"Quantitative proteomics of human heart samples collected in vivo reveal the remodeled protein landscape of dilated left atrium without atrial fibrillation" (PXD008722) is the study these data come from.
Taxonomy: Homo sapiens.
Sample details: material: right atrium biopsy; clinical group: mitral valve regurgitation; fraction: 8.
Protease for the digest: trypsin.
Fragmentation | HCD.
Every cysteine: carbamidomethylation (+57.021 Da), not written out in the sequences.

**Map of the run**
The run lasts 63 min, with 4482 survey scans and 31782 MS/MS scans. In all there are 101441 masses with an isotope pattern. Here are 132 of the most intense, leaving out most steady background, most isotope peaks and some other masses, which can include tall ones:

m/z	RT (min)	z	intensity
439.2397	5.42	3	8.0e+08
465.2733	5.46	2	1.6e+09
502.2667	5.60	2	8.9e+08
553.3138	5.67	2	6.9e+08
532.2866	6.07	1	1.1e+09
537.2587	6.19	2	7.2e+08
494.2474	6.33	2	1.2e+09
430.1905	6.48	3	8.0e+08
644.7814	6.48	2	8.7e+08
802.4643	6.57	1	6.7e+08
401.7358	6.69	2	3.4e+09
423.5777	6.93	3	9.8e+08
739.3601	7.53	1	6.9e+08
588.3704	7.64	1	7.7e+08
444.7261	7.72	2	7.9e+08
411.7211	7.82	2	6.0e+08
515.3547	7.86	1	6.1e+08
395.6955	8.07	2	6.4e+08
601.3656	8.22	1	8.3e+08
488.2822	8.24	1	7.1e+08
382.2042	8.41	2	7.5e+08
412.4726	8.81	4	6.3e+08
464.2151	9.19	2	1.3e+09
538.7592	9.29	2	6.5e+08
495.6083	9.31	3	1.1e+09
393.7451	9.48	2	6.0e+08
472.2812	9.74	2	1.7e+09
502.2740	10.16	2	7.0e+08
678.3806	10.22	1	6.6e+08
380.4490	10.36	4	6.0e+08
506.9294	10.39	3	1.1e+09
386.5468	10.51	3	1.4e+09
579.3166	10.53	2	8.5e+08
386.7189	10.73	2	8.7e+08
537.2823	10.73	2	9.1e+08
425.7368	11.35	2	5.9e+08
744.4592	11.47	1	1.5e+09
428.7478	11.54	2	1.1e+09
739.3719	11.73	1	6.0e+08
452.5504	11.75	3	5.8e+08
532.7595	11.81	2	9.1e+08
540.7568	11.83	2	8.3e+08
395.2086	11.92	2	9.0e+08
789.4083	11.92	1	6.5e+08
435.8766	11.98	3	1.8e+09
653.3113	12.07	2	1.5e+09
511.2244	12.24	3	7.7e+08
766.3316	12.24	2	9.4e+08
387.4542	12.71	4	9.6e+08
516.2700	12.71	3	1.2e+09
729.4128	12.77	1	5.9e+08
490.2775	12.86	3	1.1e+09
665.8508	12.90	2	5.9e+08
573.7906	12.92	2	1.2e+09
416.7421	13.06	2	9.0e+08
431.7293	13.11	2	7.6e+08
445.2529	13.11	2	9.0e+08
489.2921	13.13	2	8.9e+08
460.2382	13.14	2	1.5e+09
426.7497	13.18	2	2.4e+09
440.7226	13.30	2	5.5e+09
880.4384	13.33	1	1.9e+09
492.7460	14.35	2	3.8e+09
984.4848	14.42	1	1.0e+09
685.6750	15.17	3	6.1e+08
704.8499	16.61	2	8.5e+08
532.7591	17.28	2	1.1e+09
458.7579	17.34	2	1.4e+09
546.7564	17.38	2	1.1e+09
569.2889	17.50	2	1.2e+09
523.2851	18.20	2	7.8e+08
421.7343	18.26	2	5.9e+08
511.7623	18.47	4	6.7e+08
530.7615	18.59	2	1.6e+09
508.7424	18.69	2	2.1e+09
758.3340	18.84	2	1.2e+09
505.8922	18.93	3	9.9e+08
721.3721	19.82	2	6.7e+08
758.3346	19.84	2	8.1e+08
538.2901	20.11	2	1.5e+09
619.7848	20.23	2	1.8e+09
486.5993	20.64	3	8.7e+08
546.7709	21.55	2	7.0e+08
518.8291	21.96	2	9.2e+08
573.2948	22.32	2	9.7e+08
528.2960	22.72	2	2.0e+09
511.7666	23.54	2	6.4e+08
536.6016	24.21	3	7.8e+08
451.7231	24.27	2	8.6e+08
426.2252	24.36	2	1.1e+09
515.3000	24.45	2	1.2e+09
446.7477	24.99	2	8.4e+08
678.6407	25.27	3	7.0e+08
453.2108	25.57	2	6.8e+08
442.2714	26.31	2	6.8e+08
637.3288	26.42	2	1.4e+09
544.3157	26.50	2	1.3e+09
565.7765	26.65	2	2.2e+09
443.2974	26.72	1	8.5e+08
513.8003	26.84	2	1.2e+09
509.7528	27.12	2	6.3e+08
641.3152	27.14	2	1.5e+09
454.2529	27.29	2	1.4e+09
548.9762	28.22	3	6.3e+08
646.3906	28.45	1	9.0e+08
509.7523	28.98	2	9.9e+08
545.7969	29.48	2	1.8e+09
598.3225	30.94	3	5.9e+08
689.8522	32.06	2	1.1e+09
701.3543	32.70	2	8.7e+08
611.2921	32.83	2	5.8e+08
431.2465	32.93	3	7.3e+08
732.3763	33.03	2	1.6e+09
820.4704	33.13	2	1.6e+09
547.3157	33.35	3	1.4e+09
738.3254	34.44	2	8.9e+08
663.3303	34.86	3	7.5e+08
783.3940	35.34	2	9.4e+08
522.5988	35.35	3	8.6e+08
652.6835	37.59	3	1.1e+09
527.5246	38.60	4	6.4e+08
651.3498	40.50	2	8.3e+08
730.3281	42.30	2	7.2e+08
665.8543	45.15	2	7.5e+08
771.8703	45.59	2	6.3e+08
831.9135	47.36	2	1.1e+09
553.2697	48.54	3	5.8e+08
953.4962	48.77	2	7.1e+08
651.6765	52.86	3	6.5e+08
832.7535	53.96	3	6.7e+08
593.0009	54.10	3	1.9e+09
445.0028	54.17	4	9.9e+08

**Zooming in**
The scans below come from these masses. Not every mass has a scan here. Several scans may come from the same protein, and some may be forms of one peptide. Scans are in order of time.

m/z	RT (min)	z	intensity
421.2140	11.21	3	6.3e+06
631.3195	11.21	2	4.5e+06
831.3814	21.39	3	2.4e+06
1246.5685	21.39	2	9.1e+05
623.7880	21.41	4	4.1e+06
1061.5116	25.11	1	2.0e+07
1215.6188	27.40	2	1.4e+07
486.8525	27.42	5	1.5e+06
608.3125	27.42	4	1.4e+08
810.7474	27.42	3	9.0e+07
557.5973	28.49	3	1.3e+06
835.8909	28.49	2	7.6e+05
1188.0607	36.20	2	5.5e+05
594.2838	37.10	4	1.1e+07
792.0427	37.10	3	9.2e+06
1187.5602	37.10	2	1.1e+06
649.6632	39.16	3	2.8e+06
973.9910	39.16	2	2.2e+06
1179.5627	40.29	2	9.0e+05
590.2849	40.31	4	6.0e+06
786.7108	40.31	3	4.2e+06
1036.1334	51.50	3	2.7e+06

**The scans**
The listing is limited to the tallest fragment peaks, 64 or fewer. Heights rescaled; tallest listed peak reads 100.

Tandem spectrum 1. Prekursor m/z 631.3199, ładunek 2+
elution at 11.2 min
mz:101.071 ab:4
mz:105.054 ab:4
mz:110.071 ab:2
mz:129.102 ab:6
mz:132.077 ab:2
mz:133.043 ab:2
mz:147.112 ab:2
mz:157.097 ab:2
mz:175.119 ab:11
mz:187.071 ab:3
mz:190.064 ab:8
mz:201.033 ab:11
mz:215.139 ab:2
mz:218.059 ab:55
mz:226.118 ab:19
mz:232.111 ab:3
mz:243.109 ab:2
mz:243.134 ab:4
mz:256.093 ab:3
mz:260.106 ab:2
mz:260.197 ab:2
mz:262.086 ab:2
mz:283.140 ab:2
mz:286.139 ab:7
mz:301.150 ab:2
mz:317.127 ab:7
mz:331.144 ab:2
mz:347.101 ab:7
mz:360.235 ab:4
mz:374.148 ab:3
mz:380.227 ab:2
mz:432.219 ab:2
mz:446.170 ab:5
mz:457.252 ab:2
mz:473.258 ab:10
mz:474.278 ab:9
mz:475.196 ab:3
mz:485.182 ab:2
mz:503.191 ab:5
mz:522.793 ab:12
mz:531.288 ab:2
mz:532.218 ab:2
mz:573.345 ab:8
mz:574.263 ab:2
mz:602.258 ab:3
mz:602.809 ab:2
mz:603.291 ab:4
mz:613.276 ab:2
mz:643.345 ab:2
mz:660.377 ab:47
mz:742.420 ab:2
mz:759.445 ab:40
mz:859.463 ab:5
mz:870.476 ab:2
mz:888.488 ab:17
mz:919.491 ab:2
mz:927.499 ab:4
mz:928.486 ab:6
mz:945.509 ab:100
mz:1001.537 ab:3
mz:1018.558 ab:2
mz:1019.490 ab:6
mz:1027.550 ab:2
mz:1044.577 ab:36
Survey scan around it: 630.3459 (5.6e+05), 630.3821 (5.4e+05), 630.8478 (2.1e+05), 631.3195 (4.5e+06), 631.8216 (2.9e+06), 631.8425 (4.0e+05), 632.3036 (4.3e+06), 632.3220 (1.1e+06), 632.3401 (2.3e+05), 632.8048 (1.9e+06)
Peak annotations: [(129.102, "int(VG-28)"), (133.043, "Imm-C(cam)"), (157.097, "int(VG)"), (175.119, "y1"), (187.071, "int(GE)"), (190.064, "a2"), (218.059, "b2"), (232.111, "int(CV-28)"), (260.106, "int(CV)"), (283.140, "int(SVN-18)"), (286.139, "int(VGE)"), (301.150, "int(SVN)"), (317.127, "b3"), (360.235, "y3"), (374.148, "b4"), (380.227, "y7^2"), (446.170, "int(CVGE)"), (457.252, "y4-17"), (473.258, "y9^2"), (474.278, "y4"), (475.196, "a5"), (485.182, "b5-18"), (503.191, "b5"), (522.793, "y10^2"), (573.345, "y5"), (574.263, "a6"), (602.258, "b6"), (602.809, "y11^2"), (643.345, "y6-17"), (660.377, "y6"), (742.420, "y7-17"), (759.445, "y7"), (870.476, "y8-18"), (888.488, "y8"), (927.499, "y9-18"), (928.486, "y9-17"), (945.509, "y9"), (1027.550, "y10-17"), (1044.577, "y10")]
Interpretation: GCVGEVSVNGKR (confidence 0.99)
Probably mixed in: NQCTQVVQER/2 at m/z 631.30, with b2 243.109, y3 432.219, y4 531.288, y7 859.463, y8 1019.490

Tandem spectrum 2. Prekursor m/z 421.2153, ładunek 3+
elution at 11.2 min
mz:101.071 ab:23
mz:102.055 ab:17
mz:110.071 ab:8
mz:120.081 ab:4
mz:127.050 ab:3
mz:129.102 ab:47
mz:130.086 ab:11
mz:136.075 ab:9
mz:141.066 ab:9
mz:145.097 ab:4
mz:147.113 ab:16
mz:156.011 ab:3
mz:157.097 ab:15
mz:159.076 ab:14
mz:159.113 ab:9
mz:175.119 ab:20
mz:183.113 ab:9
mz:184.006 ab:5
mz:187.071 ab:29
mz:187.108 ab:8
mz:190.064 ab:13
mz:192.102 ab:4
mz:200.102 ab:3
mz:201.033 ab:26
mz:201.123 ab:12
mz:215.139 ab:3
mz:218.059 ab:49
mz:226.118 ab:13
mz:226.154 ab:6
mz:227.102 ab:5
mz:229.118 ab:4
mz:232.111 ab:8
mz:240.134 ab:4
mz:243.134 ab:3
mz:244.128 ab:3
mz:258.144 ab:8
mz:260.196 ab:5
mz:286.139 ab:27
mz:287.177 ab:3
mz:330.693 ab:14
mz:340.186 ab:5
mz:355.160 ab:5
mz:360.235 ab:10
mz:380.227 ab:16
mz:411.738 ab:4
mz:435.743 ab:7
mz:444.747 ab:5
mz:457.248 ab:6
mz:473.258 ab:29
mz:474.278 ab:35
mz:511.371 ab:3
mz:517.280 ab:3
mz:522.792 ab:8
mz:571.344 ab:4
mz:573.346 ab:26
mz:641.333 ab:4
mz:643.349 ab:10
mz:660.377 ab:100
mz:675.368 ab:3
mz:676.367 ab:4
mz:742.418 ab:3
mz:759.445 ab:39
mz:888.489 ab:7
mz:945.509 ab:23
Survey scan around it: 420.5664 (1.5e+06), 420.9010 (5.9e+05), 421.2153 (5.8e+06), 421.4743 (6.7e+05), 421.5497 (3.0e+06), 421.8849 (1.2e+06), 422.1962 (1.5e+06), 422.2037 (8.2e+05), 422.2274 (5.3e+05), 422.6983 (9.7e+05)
The same neutral mass as scan 1, at another charge and at about the same time. Shared peaks include that scan's y5, y6, y7, y7^2, y8, y9, y9^2 and y10^2.
Peak annotations: [(102.055, "Imm-E"), (129.102, "int(VG-28)"), (157.097, "int(VG)"), (159.076, "int(GE-28)"), (159.113, "int(VS-28)"), (175.119, "y1"), (187.071, "int(GE)"), (187.108, "int(VS)"), (190.064, "a2"), (201.123, "int(EV-28)"), (218.059, "b2"), (229.118, "int(EV)"), (286.139, "int(VGE)"), (287.177, "y5^2"), (330.693, "y6^2"), (360.235, "y3"), (380.227, "y7^2"), (435.743, "y8-18^2"), (444.747, "y8^2"), (457.248, "y4-17"), (473.258, "y9^2"), (474.278, "y4"), (522.792, "y10^2"), (573.346, "y5"), (643.349, "y6-17"), (660.377, "y6"), (742.418, "y7-17"), (759.445, "y7"), (888.489, "y8"), (945.509, "y9")]
Interpretation: GCVGEVSVNGKR (confidence 0.99)

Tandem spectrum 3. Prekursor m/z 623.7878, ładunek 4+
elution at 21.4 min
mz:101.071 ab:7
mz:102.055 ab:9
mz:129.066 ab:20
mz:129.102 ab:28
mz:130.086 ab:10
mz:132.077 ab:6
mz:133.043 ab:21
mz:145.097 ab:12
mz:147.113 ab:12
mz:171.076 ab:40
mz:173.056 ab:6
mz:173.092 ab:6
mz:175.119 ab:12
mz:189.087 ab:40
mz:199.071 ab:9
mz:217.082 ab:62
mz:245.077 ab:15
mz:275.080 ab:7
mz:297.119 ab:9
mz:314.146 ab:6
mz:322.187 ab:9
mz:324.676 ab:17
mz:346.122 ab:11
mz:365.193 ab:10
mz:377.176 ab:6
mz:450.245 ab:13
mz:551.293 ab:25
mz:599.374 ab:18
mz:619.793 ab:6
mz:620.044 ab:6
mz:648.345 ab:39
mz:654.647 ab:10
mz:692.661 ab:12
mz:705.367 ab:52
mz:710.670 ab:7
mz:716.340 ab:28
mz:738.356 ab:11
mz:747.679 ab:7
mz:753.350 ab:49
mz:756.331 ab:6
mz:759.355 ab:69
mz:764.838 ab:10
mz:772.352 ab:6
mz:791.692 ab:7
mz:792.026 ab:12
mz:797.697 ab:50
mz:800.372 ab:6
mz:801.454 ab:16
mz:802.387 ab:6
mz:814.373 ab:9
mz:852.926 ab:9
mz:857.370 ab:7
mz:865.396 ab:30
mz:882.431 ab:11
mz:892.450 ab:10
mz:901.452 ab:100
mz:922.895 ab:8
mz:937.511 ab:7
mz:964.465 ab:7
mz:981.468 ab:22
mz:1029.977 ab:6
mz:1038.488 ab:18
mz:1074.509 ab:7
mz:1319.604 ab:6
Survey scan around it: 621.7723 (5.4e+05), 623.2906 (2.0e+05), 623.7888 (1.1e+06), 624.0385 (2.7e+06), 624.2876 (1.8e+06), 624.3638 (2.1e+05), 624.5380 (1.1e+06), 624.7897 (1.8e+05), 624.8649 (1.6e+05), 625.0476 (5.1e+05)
Peak annotations: [(101.071, "Imm-Q"), (102.055, "Imm-E"), (133.043, "Imm-C(cam)"), (175.119, "y1"), (189.087, "a2"), (199.071, "b2-18"), (217.082, "b2"), (245.077, "int(DE)"), (275.080, "int(NC)"), (322.187, "y2"), (324.676, "y5^2"), (346.122, "b3"), (450.245, "y3"), (551.293, "y4"), (648.345, "y5"), (654.647, "y16^3"), (692.661, "y17^3"), (705.367, "y6"), (716.340, "y18^3"), (738.356, "y12^2"), (756.331, "b13-17^2"), (759.355, "y19^3"), (764.838, "b13^2"), (797.697, "y20^3"), (814.373, "b14^2"), (852.926, "y14^2"), (865.396, "y7"), (892.450, "y15-18^2"), (901.452, "y15^2"), (922.895, "b16^2"), (964.465, "y8"), (981.468, "y16^2"), (1029.977, "y17-17^2"), (1038.488, "y17^2"), (1319.604, "y11")]
Interpretation: TDEANCPTKRPEEVCGPTQFR (confidence 0.99)

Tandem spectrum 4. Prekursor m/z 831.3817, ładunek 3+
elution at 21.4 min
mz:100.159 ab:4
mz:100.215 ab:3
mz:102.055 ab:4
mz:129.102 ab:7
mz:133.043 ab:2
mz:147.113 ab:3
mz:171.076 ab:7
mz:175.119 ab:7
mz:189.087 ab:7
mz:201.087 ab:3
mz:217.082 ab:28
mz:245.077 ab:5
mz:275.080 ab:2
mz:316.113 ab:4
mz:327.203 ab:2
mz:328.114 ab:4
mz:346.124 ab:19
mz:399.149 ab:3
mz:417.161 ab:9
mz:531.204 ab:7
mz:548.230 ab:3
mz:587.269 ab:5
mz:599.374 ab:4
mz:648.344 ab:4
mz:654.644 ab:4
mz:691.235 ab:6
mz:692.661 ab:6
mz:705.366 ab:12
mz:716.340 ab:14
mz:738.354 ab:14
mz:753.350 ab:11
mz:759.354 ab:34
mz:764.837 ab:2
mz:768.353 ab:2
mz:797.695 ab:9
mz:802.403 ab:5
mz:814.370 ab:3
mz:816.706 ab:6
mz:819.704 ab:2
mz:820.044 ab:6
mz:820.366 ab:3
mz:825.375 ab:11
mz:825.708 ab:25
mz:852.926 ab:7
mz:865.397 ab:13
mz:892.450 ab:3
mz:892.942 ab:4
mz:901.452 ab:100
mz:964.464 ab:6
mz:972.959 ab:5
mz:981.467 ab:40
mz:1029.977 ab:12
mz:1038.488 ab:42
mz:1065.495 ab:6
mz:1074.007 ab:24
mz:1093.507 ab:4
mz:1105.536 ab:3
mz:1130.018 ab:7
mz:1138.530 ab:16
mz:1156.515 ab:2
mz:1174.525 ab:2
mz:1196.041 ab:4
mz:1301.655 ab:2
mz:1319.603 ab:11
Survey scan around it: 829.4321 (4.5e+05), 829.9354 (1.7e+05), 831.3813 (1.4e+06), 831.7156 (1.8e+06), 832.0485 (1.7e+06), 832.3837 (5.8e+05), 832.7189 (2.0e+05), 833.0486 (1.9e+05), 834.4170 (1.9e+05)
Same neutral mass as scan 3, in a different charge state and at about the same time. Recurring here: scan 3's y12^2, y14^2, y15^2, y16^2, y17^2, y18^3, y19^3 and y20^3.
Peak annotations: [(102.055, "Imm-E"), (133.043, "Imm-C(cam)"), (175.119, "y1"), (189.087, "a2"), (201.087, "int(EA)"), (217.082, "b2"), (245.077, "int(DE)"), (275.080, "int(NC)"), (316.113, "int(DEA)"), (327.203, "int(PTK)"), (328.114, "b3-18"), (346.124, "b3"), (399.149, "b4-18"), (417.161, "b4"), (531.204, "b5"), (587.269, "b10^2"), (648.344, "y5"), (691.235, "b6"), (705.366, "y6"), (716.340, "y18^3"), (738.354, "y12^2"), (759.354, "y19^3"), (764.837, "b13^2"), (797.695, "y20^3"), (802.403, "y13^2"), (814.370, "b14^2"), (825.375, "precursor-18^3"), (825.708, "precursor-17^3"), (852.926, "y14^2"), (865.397, "y7"), (892.450, "y15-18^2"), (892.942, "y15-17^2"), (901.452, "y15^2"), (964.464, "y8"), (972.959, "y16-17^2"), (981.467, "y16^2"), (1029.977, "y17-17^2"), (1038.488, "y17^2"), (1065.495, "y18-17^2"), (1074.007, "y18^2"), (1093.507, "y9"), (1130.018, "y19-17^2"), (1138.530, "y19^2"), (1196.041, "y20^2"), (1319.603, "y11")]
Interpretation: TDEANCPTKRPEEVCGPTQFR (confidence 0.99)

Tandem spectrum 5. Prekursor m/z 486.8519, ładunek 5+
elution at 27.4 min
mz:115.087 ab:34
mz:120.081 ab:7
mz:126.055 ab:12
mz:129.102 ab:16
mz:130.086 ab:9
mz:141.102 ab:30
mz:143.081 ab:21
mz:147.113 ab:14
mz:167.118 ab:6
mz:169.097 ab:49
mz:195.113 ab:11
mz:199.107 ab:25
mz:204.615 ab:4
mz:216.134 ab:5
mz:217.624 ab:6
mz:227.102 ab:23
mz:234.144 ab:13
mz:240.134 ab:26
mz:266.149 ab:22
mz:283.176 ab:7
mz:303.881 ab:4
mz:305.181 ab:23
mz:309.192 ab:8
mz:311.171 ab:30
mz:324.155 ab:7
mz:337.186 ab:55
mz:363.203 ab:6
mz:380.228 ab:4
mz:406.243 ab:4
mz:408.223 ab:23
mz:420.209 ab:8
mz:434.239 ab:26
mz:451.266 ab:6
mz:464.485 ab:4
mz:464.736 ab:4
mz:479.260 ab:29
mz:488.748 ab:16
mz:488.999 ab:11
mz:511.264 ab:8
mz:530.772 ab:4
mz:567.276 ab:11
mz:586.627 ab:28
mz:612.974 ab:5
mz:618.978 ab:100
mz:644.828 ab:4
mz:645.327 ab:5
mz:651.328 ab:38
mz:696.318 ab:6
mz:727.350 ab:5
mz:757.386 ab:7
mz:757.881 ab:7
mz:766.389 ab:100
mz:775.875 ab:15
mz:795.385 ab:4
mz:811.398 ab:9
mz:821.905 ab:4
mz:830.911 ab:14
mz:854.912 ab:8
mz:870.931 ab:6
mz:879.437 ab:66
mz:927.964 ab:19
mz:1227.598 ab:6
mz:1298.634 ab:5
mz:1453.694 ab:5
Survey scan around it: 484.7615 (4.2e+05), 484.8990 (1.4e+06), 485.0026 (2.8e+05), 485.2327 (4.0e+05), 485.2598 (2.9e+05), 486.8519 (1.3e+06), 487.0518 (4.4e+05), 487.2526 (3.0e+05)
Peak annotations: [(115.087, "a2"), (120.081, "Imm-F"), (129.102, "y1-18"), (130.086, "y1-17"), (141.102, "int(AP-28)"), (143.081, "b2"), (147.113, "y1"), (167.118, "int(PP-28)"), (169.097, "int(AP)"), (195.113, "int(PP)"), (199.107, "int(PE-28)"), (216.134, "y2-18"), (227.102, "int(PE)"), (234.144, "y2"), (240.134, "b3"), (266.149, "int(PAP)"), (283.176, "a4"), (305.181, "y3"), (311.171, "b4"), (324.155, "int(PPE)"), (337.186, "int(APAP)"), (363.203, "int(PAPP)"), (380.228, "a5"), (408.223, "b5"), (420.209, "y4"), (434.239, "int(PAPAP)"), (451.266, "a6"), (479.260, "b6"), (511.264, "y13^3"), (567.276, "y5"), (586.627, "y15^3"), (618.978, "y16^3"), (644.828, "y11-17^2"), (645.327, "y11-17^2 M+1"), (651.328, "y17^3"), (696.318, "y6"), (757.386, "y13-18^2"), (757.881, "y13-17^2"), (766.389, "y13^2"), (795.385, "y7"), (821.905, "y14-18^2"), (830.911, "y14^2"), (870.931, "y15-17^2"), (879.437, "y15^2"), (927.964, "y16^2")]
Interpretation: AAPAPAPPPEPERPKEVEFDASK (confidence 0.99)

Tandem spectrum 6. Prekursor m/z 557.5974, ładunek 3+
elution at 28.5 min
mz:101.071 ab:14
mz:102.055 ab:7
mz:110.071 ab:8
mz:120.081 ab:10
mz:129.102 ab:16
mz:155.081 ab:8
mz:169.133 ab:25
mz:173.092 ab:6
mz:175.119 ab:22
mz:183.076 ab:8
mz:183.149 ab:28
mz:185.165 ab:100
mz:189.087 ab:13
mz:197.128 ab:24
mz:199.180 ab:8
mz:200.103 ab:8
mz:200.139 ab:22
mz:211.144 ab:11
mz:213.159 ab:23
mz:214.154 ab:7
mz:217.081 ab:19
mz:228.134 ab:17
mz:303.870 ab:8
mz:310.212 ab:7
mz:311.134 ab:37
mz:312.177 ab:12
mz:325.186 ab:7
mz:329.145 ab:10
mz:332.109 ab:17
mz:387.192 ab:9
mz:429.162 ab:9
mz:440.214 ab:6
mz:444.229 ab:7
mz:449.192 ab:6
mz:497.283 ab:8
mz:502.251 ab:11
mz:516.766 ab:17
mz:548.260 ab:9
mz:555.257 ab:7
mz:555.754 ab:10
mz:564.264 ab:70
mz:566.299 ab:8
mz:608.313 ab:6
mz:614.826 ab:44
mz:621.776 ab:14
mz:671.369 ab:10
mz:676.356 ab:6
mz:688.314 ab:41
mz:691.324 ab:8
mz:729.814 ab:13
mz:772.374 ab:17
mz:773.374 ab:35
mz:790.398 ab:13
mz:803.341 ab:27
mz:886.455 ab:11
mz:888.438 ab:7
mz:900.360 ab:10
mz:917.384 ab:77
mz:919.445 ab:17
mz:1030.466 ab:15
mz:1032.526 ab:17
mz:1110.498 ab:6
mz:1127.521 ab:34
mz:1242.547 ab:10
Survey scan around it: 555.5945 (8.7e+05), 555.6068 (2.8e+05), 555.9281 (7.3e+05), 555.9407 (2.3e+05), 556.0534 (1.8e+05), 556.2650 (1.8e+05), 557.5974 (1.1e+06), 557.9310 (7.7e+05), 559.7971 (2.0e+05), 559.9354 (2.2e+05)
Peak annotations: [(102.055, "Imm-E"), (110.071, "Imm-H"), (175.119, "y1"), (183.149, "int(PI-28)"), (185.165, "a2"), (189.087, "int(SE-28)"), (200.139, "int(IN-28)"), (211.144, "int(PI)"), (213.159, "b2"), (217.081, "int(SE)"), (228.134, "int(IN)"), (312.177, "y2"), (325.186, "int(PIN)"), (332.109, "int(SED)"), (429.162, "int(SEDP)"), (440.214, "int(DPIN)"), (502.251, "y3"), (555.257, "y9-18^2"), (555.754, "y9-17^2"), (564.264, "y9^2"), (621.776, "y10^2"), (688.314, "y5"), (729.814, "y12^2"), (803.341, "y6"), (900.360, "y7-17"), (917.384, "y7"), (1030.466, "y8"), (1110.498, "y9-17"), (1127.521, "y9"), (1242.547, "y10")]
Interpretation: LVSEDPINDGEW[+3.9949]HR (confidence 0.90)

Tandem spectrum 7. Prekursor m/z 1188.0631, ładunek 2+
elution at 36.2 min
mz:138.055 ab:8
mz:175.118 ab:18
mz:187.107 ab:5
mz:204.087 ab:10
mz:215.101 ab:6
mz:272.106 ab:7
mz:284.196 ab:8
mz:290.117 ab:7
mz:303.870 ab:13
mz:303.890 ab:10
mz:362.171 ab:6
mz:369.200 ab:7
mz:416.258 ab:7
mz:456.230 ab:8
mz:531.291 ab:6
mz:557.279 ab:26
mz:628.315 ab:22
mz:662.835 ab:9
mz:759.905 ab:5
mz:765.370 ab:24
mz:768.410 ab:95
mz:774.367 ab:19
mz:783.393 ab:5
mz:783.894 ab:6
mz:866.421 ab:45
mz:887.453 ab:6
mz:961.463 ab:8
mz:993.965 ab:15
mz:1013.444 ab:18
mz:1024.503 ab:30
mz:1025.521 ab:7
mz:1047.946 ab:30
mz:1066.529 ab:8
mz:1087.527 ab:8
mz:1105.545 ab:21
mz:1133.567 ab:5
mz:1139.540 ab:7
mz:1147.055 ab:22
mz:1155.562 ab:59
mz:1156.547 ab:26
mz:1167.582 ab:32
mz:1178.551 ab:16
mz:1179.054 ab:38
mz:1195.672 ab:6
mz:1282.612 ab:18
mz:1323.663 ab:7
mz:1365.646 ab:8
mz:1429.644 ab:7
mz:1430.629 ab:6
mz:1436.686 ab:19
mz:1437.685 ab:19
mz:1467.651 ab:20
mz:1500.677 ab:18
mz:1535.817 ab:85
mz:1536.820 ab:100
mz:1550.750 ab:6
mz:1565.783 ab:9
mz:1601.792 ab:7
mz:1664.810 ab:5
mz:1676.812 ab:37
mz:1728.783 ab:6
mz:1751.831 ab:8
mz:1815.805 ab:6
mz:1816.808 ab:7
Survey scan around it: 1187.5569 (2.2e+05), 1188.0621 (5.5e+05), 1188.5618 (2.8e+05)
Peak annotations: [(175.118, "y1"), (272.106, "b3-18"), (290.117, "b3"), (369.200, "y3"), (456.230, "y4"), (557.279, "y5"), (628.315, "y6"), (765.370, "y7"), (866.421, "y8"), (1066.529, "y10"), (1155.562, "precursor-64^2"), (1167.582, "y11"), (1178.551, "precursor-18^2"), (1179.054, "precursor-17^2"), (1282.612, "y12"), (1365.646, "y13-64"), (1429.644, "y13"), (1436.686, "y14-64"), (1437.685, "y14-64 M+1"), (1500.677, "y14"), (1728.783, "y16"), (1751.831, "y17-64"), (1815.805, "y17"), (1816.808, "y17 M+1")]
Interpretation: MASVGLSDIAM[+15.9949]DTTVTHATSHGR selected as M+1 (confidence 0.99)

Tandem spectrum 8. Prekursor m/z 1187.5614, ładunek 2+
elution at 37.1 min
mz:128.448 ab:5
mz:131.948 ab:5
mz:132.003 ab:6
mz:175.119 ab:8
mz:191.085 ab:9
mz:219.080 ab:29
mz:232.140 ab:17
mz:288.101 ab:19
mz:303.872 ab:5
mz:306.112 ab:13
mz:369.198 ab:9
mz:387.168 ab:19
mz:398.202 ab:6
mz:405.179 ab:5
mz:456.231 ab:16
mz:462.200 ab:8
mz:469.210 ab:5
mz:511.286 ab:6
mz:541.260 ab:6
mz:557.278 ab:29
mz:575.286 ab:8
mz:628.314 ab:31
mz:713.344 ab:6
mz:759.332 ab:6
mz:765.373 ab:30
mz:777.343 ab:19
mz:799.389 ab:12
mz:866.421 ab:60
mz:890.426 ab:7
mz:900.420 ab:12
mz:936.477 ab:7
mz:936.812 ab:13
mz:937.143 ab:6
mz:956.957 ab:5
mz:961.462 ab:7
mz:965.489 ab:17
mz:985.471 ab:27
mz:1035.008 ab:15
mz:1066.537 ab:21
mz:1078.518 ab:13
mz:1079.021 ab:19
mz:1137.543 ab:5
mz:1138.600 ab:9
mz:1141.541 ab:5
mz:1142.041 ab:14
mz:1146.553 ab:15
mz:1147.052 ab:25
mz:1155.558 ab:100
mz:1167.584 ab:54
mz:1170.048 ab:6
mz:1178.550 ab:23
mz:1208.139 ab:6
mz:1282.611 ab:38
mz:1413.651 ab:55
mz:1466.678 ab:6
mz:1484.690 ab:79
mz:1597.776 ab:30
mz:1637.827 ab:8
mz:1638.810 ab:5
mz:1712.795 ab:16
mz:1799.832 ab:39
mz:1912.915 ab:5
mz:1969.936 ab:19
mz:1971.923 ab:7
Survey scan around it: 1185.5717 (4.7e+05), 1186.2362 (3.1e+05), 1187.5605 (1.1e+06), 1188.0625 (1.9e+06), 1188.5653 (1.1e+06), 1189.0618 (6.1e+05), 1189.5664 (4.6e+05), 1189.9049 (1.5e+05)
Peak annotations: [(175.119, "y1"), (191.085, "a2"), (219.080, "b2"), (232.140, "y2"), (288.101, "b3-18"), (306.112, "b3"), (369.198, "y3"), (387.168, "b4-18"), (398.202, "b5-64"), (405.179, "b4"), (456.231, "y4"), (462.200, "b5"), (511.286, "b6-64"), (557.278, "y5"), (575.286, "b6"), (628.314, "y6"), (713.344, "b8-64"), (759.332, "b8-18"), (765.373, "y7"), (777.343, "b8"), (799.389, "y15^2"), (866.421, "y8"), (890.426, "b9"), (900.420, "y17^2"), (956.957, "y18^2"), (961.462, "b10"), (965.489, "y9"), (985.471, "y19^2"), (1035.008, "y20^2"), (1066.537, "y10"), (1078.518, "y21^2"), (1079.021, "y21^2 M+1"), (1155.558, "precursor-64^2"), (1167.584, "y11"), (1178.550, "precursor-18^2"), (1282.611, "y12"), (1413.651, "y13"), (1466.678, "y14-18"), (1484.690, "y14"), (1597.776, "y15"), (1712.795, "y16"), (1799.832, "y17"), (1912.915, "y18"), (1969.936, "y19")]
Interpretation: M[+15.9949]ASVGLSDIAMDTTVTHATSHGR (confidence 0.99)

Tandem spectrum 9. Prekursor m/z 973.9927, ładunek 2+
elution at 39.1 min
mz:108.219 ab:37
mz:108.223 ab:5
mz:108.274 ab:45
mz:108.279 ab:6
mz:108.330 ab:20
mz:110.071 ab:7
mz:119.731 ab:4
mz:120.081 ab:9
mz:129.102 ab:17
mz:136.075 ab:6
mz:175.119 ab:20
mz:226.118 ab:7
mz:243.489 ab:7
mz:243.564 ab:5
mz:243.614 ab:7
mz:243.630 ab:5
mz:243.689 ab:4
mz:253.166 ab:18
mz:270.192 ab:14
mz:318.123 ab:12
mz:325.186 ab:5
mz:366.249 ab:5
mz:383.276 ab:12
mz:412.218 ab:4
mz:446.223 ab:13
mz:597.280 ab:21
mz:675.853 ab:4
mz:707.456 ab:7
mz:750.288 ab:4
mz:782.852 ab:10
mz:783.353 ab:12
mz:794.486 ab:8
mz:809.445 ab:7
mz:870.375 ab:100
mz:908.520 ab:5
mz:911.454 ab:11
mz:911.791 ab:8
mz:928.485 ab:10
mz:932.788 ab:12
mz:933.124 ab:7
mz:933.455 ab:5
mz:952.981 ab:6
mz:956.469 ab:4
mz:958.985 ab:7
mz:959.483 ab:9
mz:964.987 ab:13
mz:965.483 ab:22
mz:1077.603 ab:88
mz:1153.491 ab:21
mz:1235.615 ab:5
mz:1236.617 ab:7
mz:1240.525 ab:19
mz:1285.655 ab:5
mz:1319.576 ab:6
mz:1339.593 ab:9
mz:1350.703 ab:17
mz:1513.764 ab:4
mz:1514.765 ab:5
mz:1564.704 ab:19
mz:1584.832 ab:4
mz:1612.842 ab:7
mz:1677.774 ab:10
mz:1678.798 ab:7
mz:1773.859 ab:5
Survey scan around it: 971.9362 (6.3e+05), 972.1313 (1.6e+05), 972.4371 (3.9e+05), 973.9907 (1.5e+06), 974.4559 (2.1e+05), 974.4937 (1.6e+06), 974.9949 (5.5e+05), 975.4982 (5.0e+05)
Peak annotations: [(136.075, "Imm-Y"), (175.119, "y1"), (226.118, "int(PQ)"), (253.166, "b2-17"), (270.192, "b2"), (318.123, "y2-17"), (325.186, "int(PQV)"), (366.249, "b3-17"), (383.276, "b3"), (412.218, "int(PQVS)"), (597.280, "y4"), (675.853, "b13^2"), (707.456, "b6"), (782.852, "y14^2"), (783.353, "y14^2 M+1"), (794.486, "b7"), (870.375, "y7"), (964.987, "precursor-18^2"), (965.483, "precursor-17^2"), (1077.603, "b10"), (1153.491, "y10"), (1240.525, "y11"), (1339.593, "y12"), (1350.703, "b13"), (1513.764, "b14"), (1514.765, "b14 M+1"), (1564.704, "y14"), (1584.832, "a15"), (1612.842, "b15"), (1677.774, "y15")]
Interpretation: LRLPQVSPADSGEYVCR (confidence 0.99)

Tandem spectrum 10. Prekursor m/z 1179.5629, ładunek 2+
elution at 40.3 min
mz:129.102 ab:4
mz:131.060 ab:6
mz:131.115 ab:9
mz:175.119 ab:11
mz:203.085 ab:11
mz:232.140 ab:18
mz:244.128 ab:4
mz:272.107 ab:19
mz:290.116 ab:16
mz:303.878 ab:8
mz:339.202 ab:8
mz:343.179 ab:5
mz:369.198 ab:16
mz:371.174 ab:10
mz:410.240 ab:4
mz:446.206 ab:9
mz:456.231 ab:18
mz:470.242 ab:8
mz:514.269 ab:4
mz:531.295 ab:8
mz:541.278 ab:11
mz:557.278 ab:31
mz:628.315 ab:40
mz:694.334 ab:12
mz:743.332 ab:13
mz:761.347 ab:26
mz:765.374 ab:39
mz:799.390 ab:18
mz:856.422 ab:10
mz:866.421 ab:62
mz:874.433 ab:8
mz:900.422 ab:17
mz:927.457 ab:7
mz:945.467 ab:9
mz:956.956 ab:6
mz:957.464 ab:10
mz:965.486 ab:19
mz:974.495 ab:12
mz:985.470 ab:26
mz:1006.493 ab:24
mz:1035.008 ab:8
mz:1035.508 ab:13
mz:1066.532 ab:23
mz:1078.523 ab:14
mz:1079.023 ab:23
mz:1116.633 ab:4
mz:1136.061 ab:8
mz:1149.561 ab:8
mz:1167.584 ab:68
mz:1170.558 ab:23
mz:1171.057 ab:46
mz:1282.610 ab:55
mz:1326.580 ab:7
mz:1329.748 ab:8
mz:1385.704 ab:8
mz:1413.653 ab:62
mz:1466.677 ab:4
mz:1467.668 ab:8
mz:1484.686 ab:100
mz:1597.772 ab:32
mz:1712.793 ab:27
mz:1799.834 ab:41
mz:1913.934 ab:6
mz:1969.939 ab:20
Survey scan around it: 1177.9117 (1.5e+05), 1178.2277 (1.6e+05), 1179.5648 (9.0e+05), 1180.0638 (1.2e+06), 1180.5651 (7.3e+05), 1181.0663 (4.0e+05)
Compared with scan 8, the neutral mass is about 16.00 Da lighter. The peaks in common include that scan's y16, y17, y17^2, y18^2, y19, y19^2, y20^2 and y21^2. Moved by the same mass: scan 8's b2 to 203.085, b3 to 290.116, b5 to 446.206, b8 to 761.347, b9 to 874.433.
Peak annotations: [(175.119, "y1"), (203.085, "b2"), (232.140, "y2"), (244.128, "int(SVG)"), (272.107, "b3-18"), (290.116, "b3"), (369.198, "y3"), (371.174, "b4-18"), (446.206, "b5"), (456.231, "y4"), (541.278, "b6-18"), (557.278, "y5"), (628.315, "y6"), (743.332, "b8-18"), (761.347, "b8"), (765.374, "y7"), (799.390, "y15^2"), (856.422, "b9-18"), (866.421, "y8"), (874.433, "b9"), (900.422, "y17^2"), (927.457, "b10-18"), (945.467, "b10"), (956.956, "y18^2"), (957.464, "y18^2 M+1"), (965.486, "y9"), (985.470, "y19^2"), (1035.008, "y20^2"), (1035.508, "y20^2 M+1"), (1066.532, "y10"), (1078.523, "y21^2"), (1079.023, "y21^2 M+1"), (1167.584, "y11"), (1170.558, "precursor-18^2"), (1171.057, "precursor-17^2"), (1282.610, "y12"), (1413.653, "y13"), (1466.677, "y14-18"), (1467.668, "y14-17"), (1484.686, "y14"), (1597.772, "y15"), (1712.793, "y16"), (1799.834, "y17"), (1969.939, "y19")]
Interpretation: MASVGLSDIAMDTTVTHATSHGR (confidence 0.99)

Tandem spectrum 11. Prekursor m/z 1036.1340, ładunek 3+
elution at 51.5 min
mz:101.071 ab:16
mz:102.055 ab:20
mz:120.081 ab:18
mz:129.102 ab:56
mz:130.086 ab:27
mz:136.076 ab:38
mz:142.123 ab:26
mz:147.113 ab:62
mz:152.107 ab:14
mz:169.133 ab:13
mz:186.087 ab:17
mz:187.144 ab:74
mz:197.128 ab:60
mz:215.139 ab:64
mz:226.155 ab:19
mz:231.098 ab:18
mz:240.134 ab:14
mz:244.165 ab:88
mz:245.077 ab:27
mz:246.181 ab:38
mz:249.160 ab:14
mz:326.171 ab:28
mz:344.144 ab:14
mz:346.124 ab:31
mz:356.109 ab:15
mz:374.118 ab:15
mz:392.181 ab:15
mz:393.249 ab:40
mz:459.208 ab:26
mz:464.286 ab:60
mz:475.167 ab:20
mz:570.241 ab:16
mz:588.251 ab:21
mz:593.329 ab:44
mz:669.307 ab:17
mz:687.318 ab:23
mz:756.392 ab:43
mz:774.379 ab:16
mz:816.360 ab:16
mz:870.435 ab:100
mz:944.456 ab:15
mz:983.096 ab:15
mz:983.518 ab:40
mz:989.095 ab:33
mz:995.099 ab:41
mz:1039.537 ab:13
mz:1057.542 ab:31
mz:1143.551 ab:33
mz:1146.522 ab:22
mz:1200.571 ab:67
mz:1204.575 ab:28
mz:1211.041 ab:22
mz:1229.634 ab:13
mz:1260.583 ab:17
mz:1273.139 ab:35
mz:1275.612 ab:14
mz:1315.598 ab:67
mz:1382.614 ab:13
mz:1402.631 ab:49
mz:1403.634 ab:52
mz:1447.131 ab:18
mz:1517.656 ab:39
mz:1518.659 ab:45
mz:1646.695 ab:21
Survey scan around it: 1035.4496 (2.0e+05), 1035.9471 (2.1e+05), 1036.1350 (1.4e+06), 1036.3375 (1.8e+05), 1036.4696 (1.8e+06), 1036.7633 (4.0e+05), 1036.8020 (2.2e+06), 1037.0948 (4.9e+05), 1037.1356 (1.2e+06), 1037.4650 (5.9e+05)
Peak annotations: [(101.071, "Imm-Q"), (102.055, "Imm-E"), (120.081, "Imm-F"), (129.102, "y1-18"), (130.086, "y1-17"), (136.076, "Imm-Y"), (147.113, "y1"), (186.087, "int(GQ)"), (187.144, "a2"), (197.128, "y3^2"), (215.139, "b2"), (231.098, "int(TE)"), (245.077, "int(ED)"), (246.181, "y2"), (326.171, "b3-18"), (344.144, "int(DEV)"), (346.124, "int(TED)"), (356.109, "int(EDE-18)"), (374.118, "int(EDE)"), (393.249, "y3"), (459.208, "b4"), (464.286, "y4"), (475.167, "int(TEDE)"), (570.241, "b5-18"), (588.251, "b5"), (593.329, "y5"), (669.307, "b6-18"), (687.318, "b6"), (756.392, "y6"), (816.360, "b7"), (870.435, "y7"), (944.456, "b8"), (983.518, "y8"), (1039.537, "b9-18"), (1057.542, "b9"), (1143.551, "y9"), (1200.571, "y10"), (1204.575, "b10"), (1275.612, "b11"), (1315.598, "y11"), (1402.631, "y12"), (1403.634, "y12 M+1"), (1517.656, "y13"), (1518.659, "y13 M+1"), (1646.695, "y14")]
Interpretation: LTEDEVEKLM[+15.9949]AGQEDSN[+0.9840]GCINYEAFVK (confidence 0.99)

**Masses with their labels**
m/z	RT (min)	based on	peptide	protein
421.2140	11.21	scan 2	GCVGEVSVNGKR	HSPG2
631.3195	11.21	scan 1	GCVGEVSVNGKR	HSPG2
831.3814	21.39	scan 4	TDEANCPTKRPEEVCGPTQFR	HSPG2
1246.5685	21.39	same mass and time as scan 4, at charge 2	TDEANCPTKRPEEVCGPTQFR	HSPG2
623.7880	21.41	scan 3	TDEANCPTKRPEEVCGPTQFR	HSPG2
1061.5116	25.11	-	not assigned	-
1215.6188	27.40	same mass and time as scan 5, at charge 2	AAPAPAPPPEPERPKEVEFDASK	MYL3
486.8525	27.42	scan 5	AAPAPAPPPEPERPKEVEFDASK	MYL3
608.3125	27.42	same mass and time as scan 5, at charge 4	AAPAPAPPPEPERPKEVEFDASK	MYL3
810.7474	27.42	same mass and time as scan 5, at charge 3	AAPAPAPPPEPERPKEVEFDASK	MYL3
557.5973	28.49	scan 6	LVSEDPINDGEW[+3.9949]HR	HSPG2
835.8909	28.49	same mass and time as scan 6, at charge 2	LVSEDPINDGEW[+3.9949]HR	HSPG2
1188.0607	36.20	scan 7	MASVGLSDIAM[+15.9949]DTTVTHATSHGR selected as M+1	HSPG2
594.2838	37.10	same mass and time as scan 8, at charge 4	M[+15.9949]ASVGLSDIAMDTTVTHATSHGR	HSPG2
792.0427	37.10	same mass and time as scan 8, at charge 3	M[+15.9949]ASVGLSDIAMDTTVTHATSHGR	HSPG2
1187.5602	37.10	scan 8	M[+15.9949]ASVGLSDIAMDTTVTHATSHGR	HSPG2
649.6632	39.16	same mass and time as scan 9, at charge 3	LRLPQVSPADSGEYVCR	HSPG2
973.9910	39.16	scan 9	LRLPQVSPADSGEYVCR	HSPG2
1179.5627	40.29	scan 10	MASVGLSDIAMDTTVTHATSHGR	HSPG2
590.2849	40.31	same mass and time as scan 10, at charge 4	MASVGLSDIAMDTTVTHATSHGR	HSPG2
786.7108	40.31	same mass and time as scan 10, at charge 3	MASVGLSDIAMDTTVTHATSHGR	HSPG2
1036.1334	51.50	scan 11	LTEDEVEKLM[+15.9949]AGQEDSN[+0.9840]GCINYEAFVK	MYL3

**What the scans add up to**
- Scans 1, 2, 3, 4, 6, 7, 8, 9 and 10: 5 peptides of Basement membrane-specific heparan sulfate proteoglycan core protein (HSPG2, P98160). These scans cover residues 354-374, 702-724, 2102-2118, 4075-4086 and 4282-4295 of its 4391 residues.
- Scans 5 and 11: 2 peptides of Myosin light chain 3 (MYL3, P08590). These scans cover residues 19-41 and 164-190 of its 195 residues.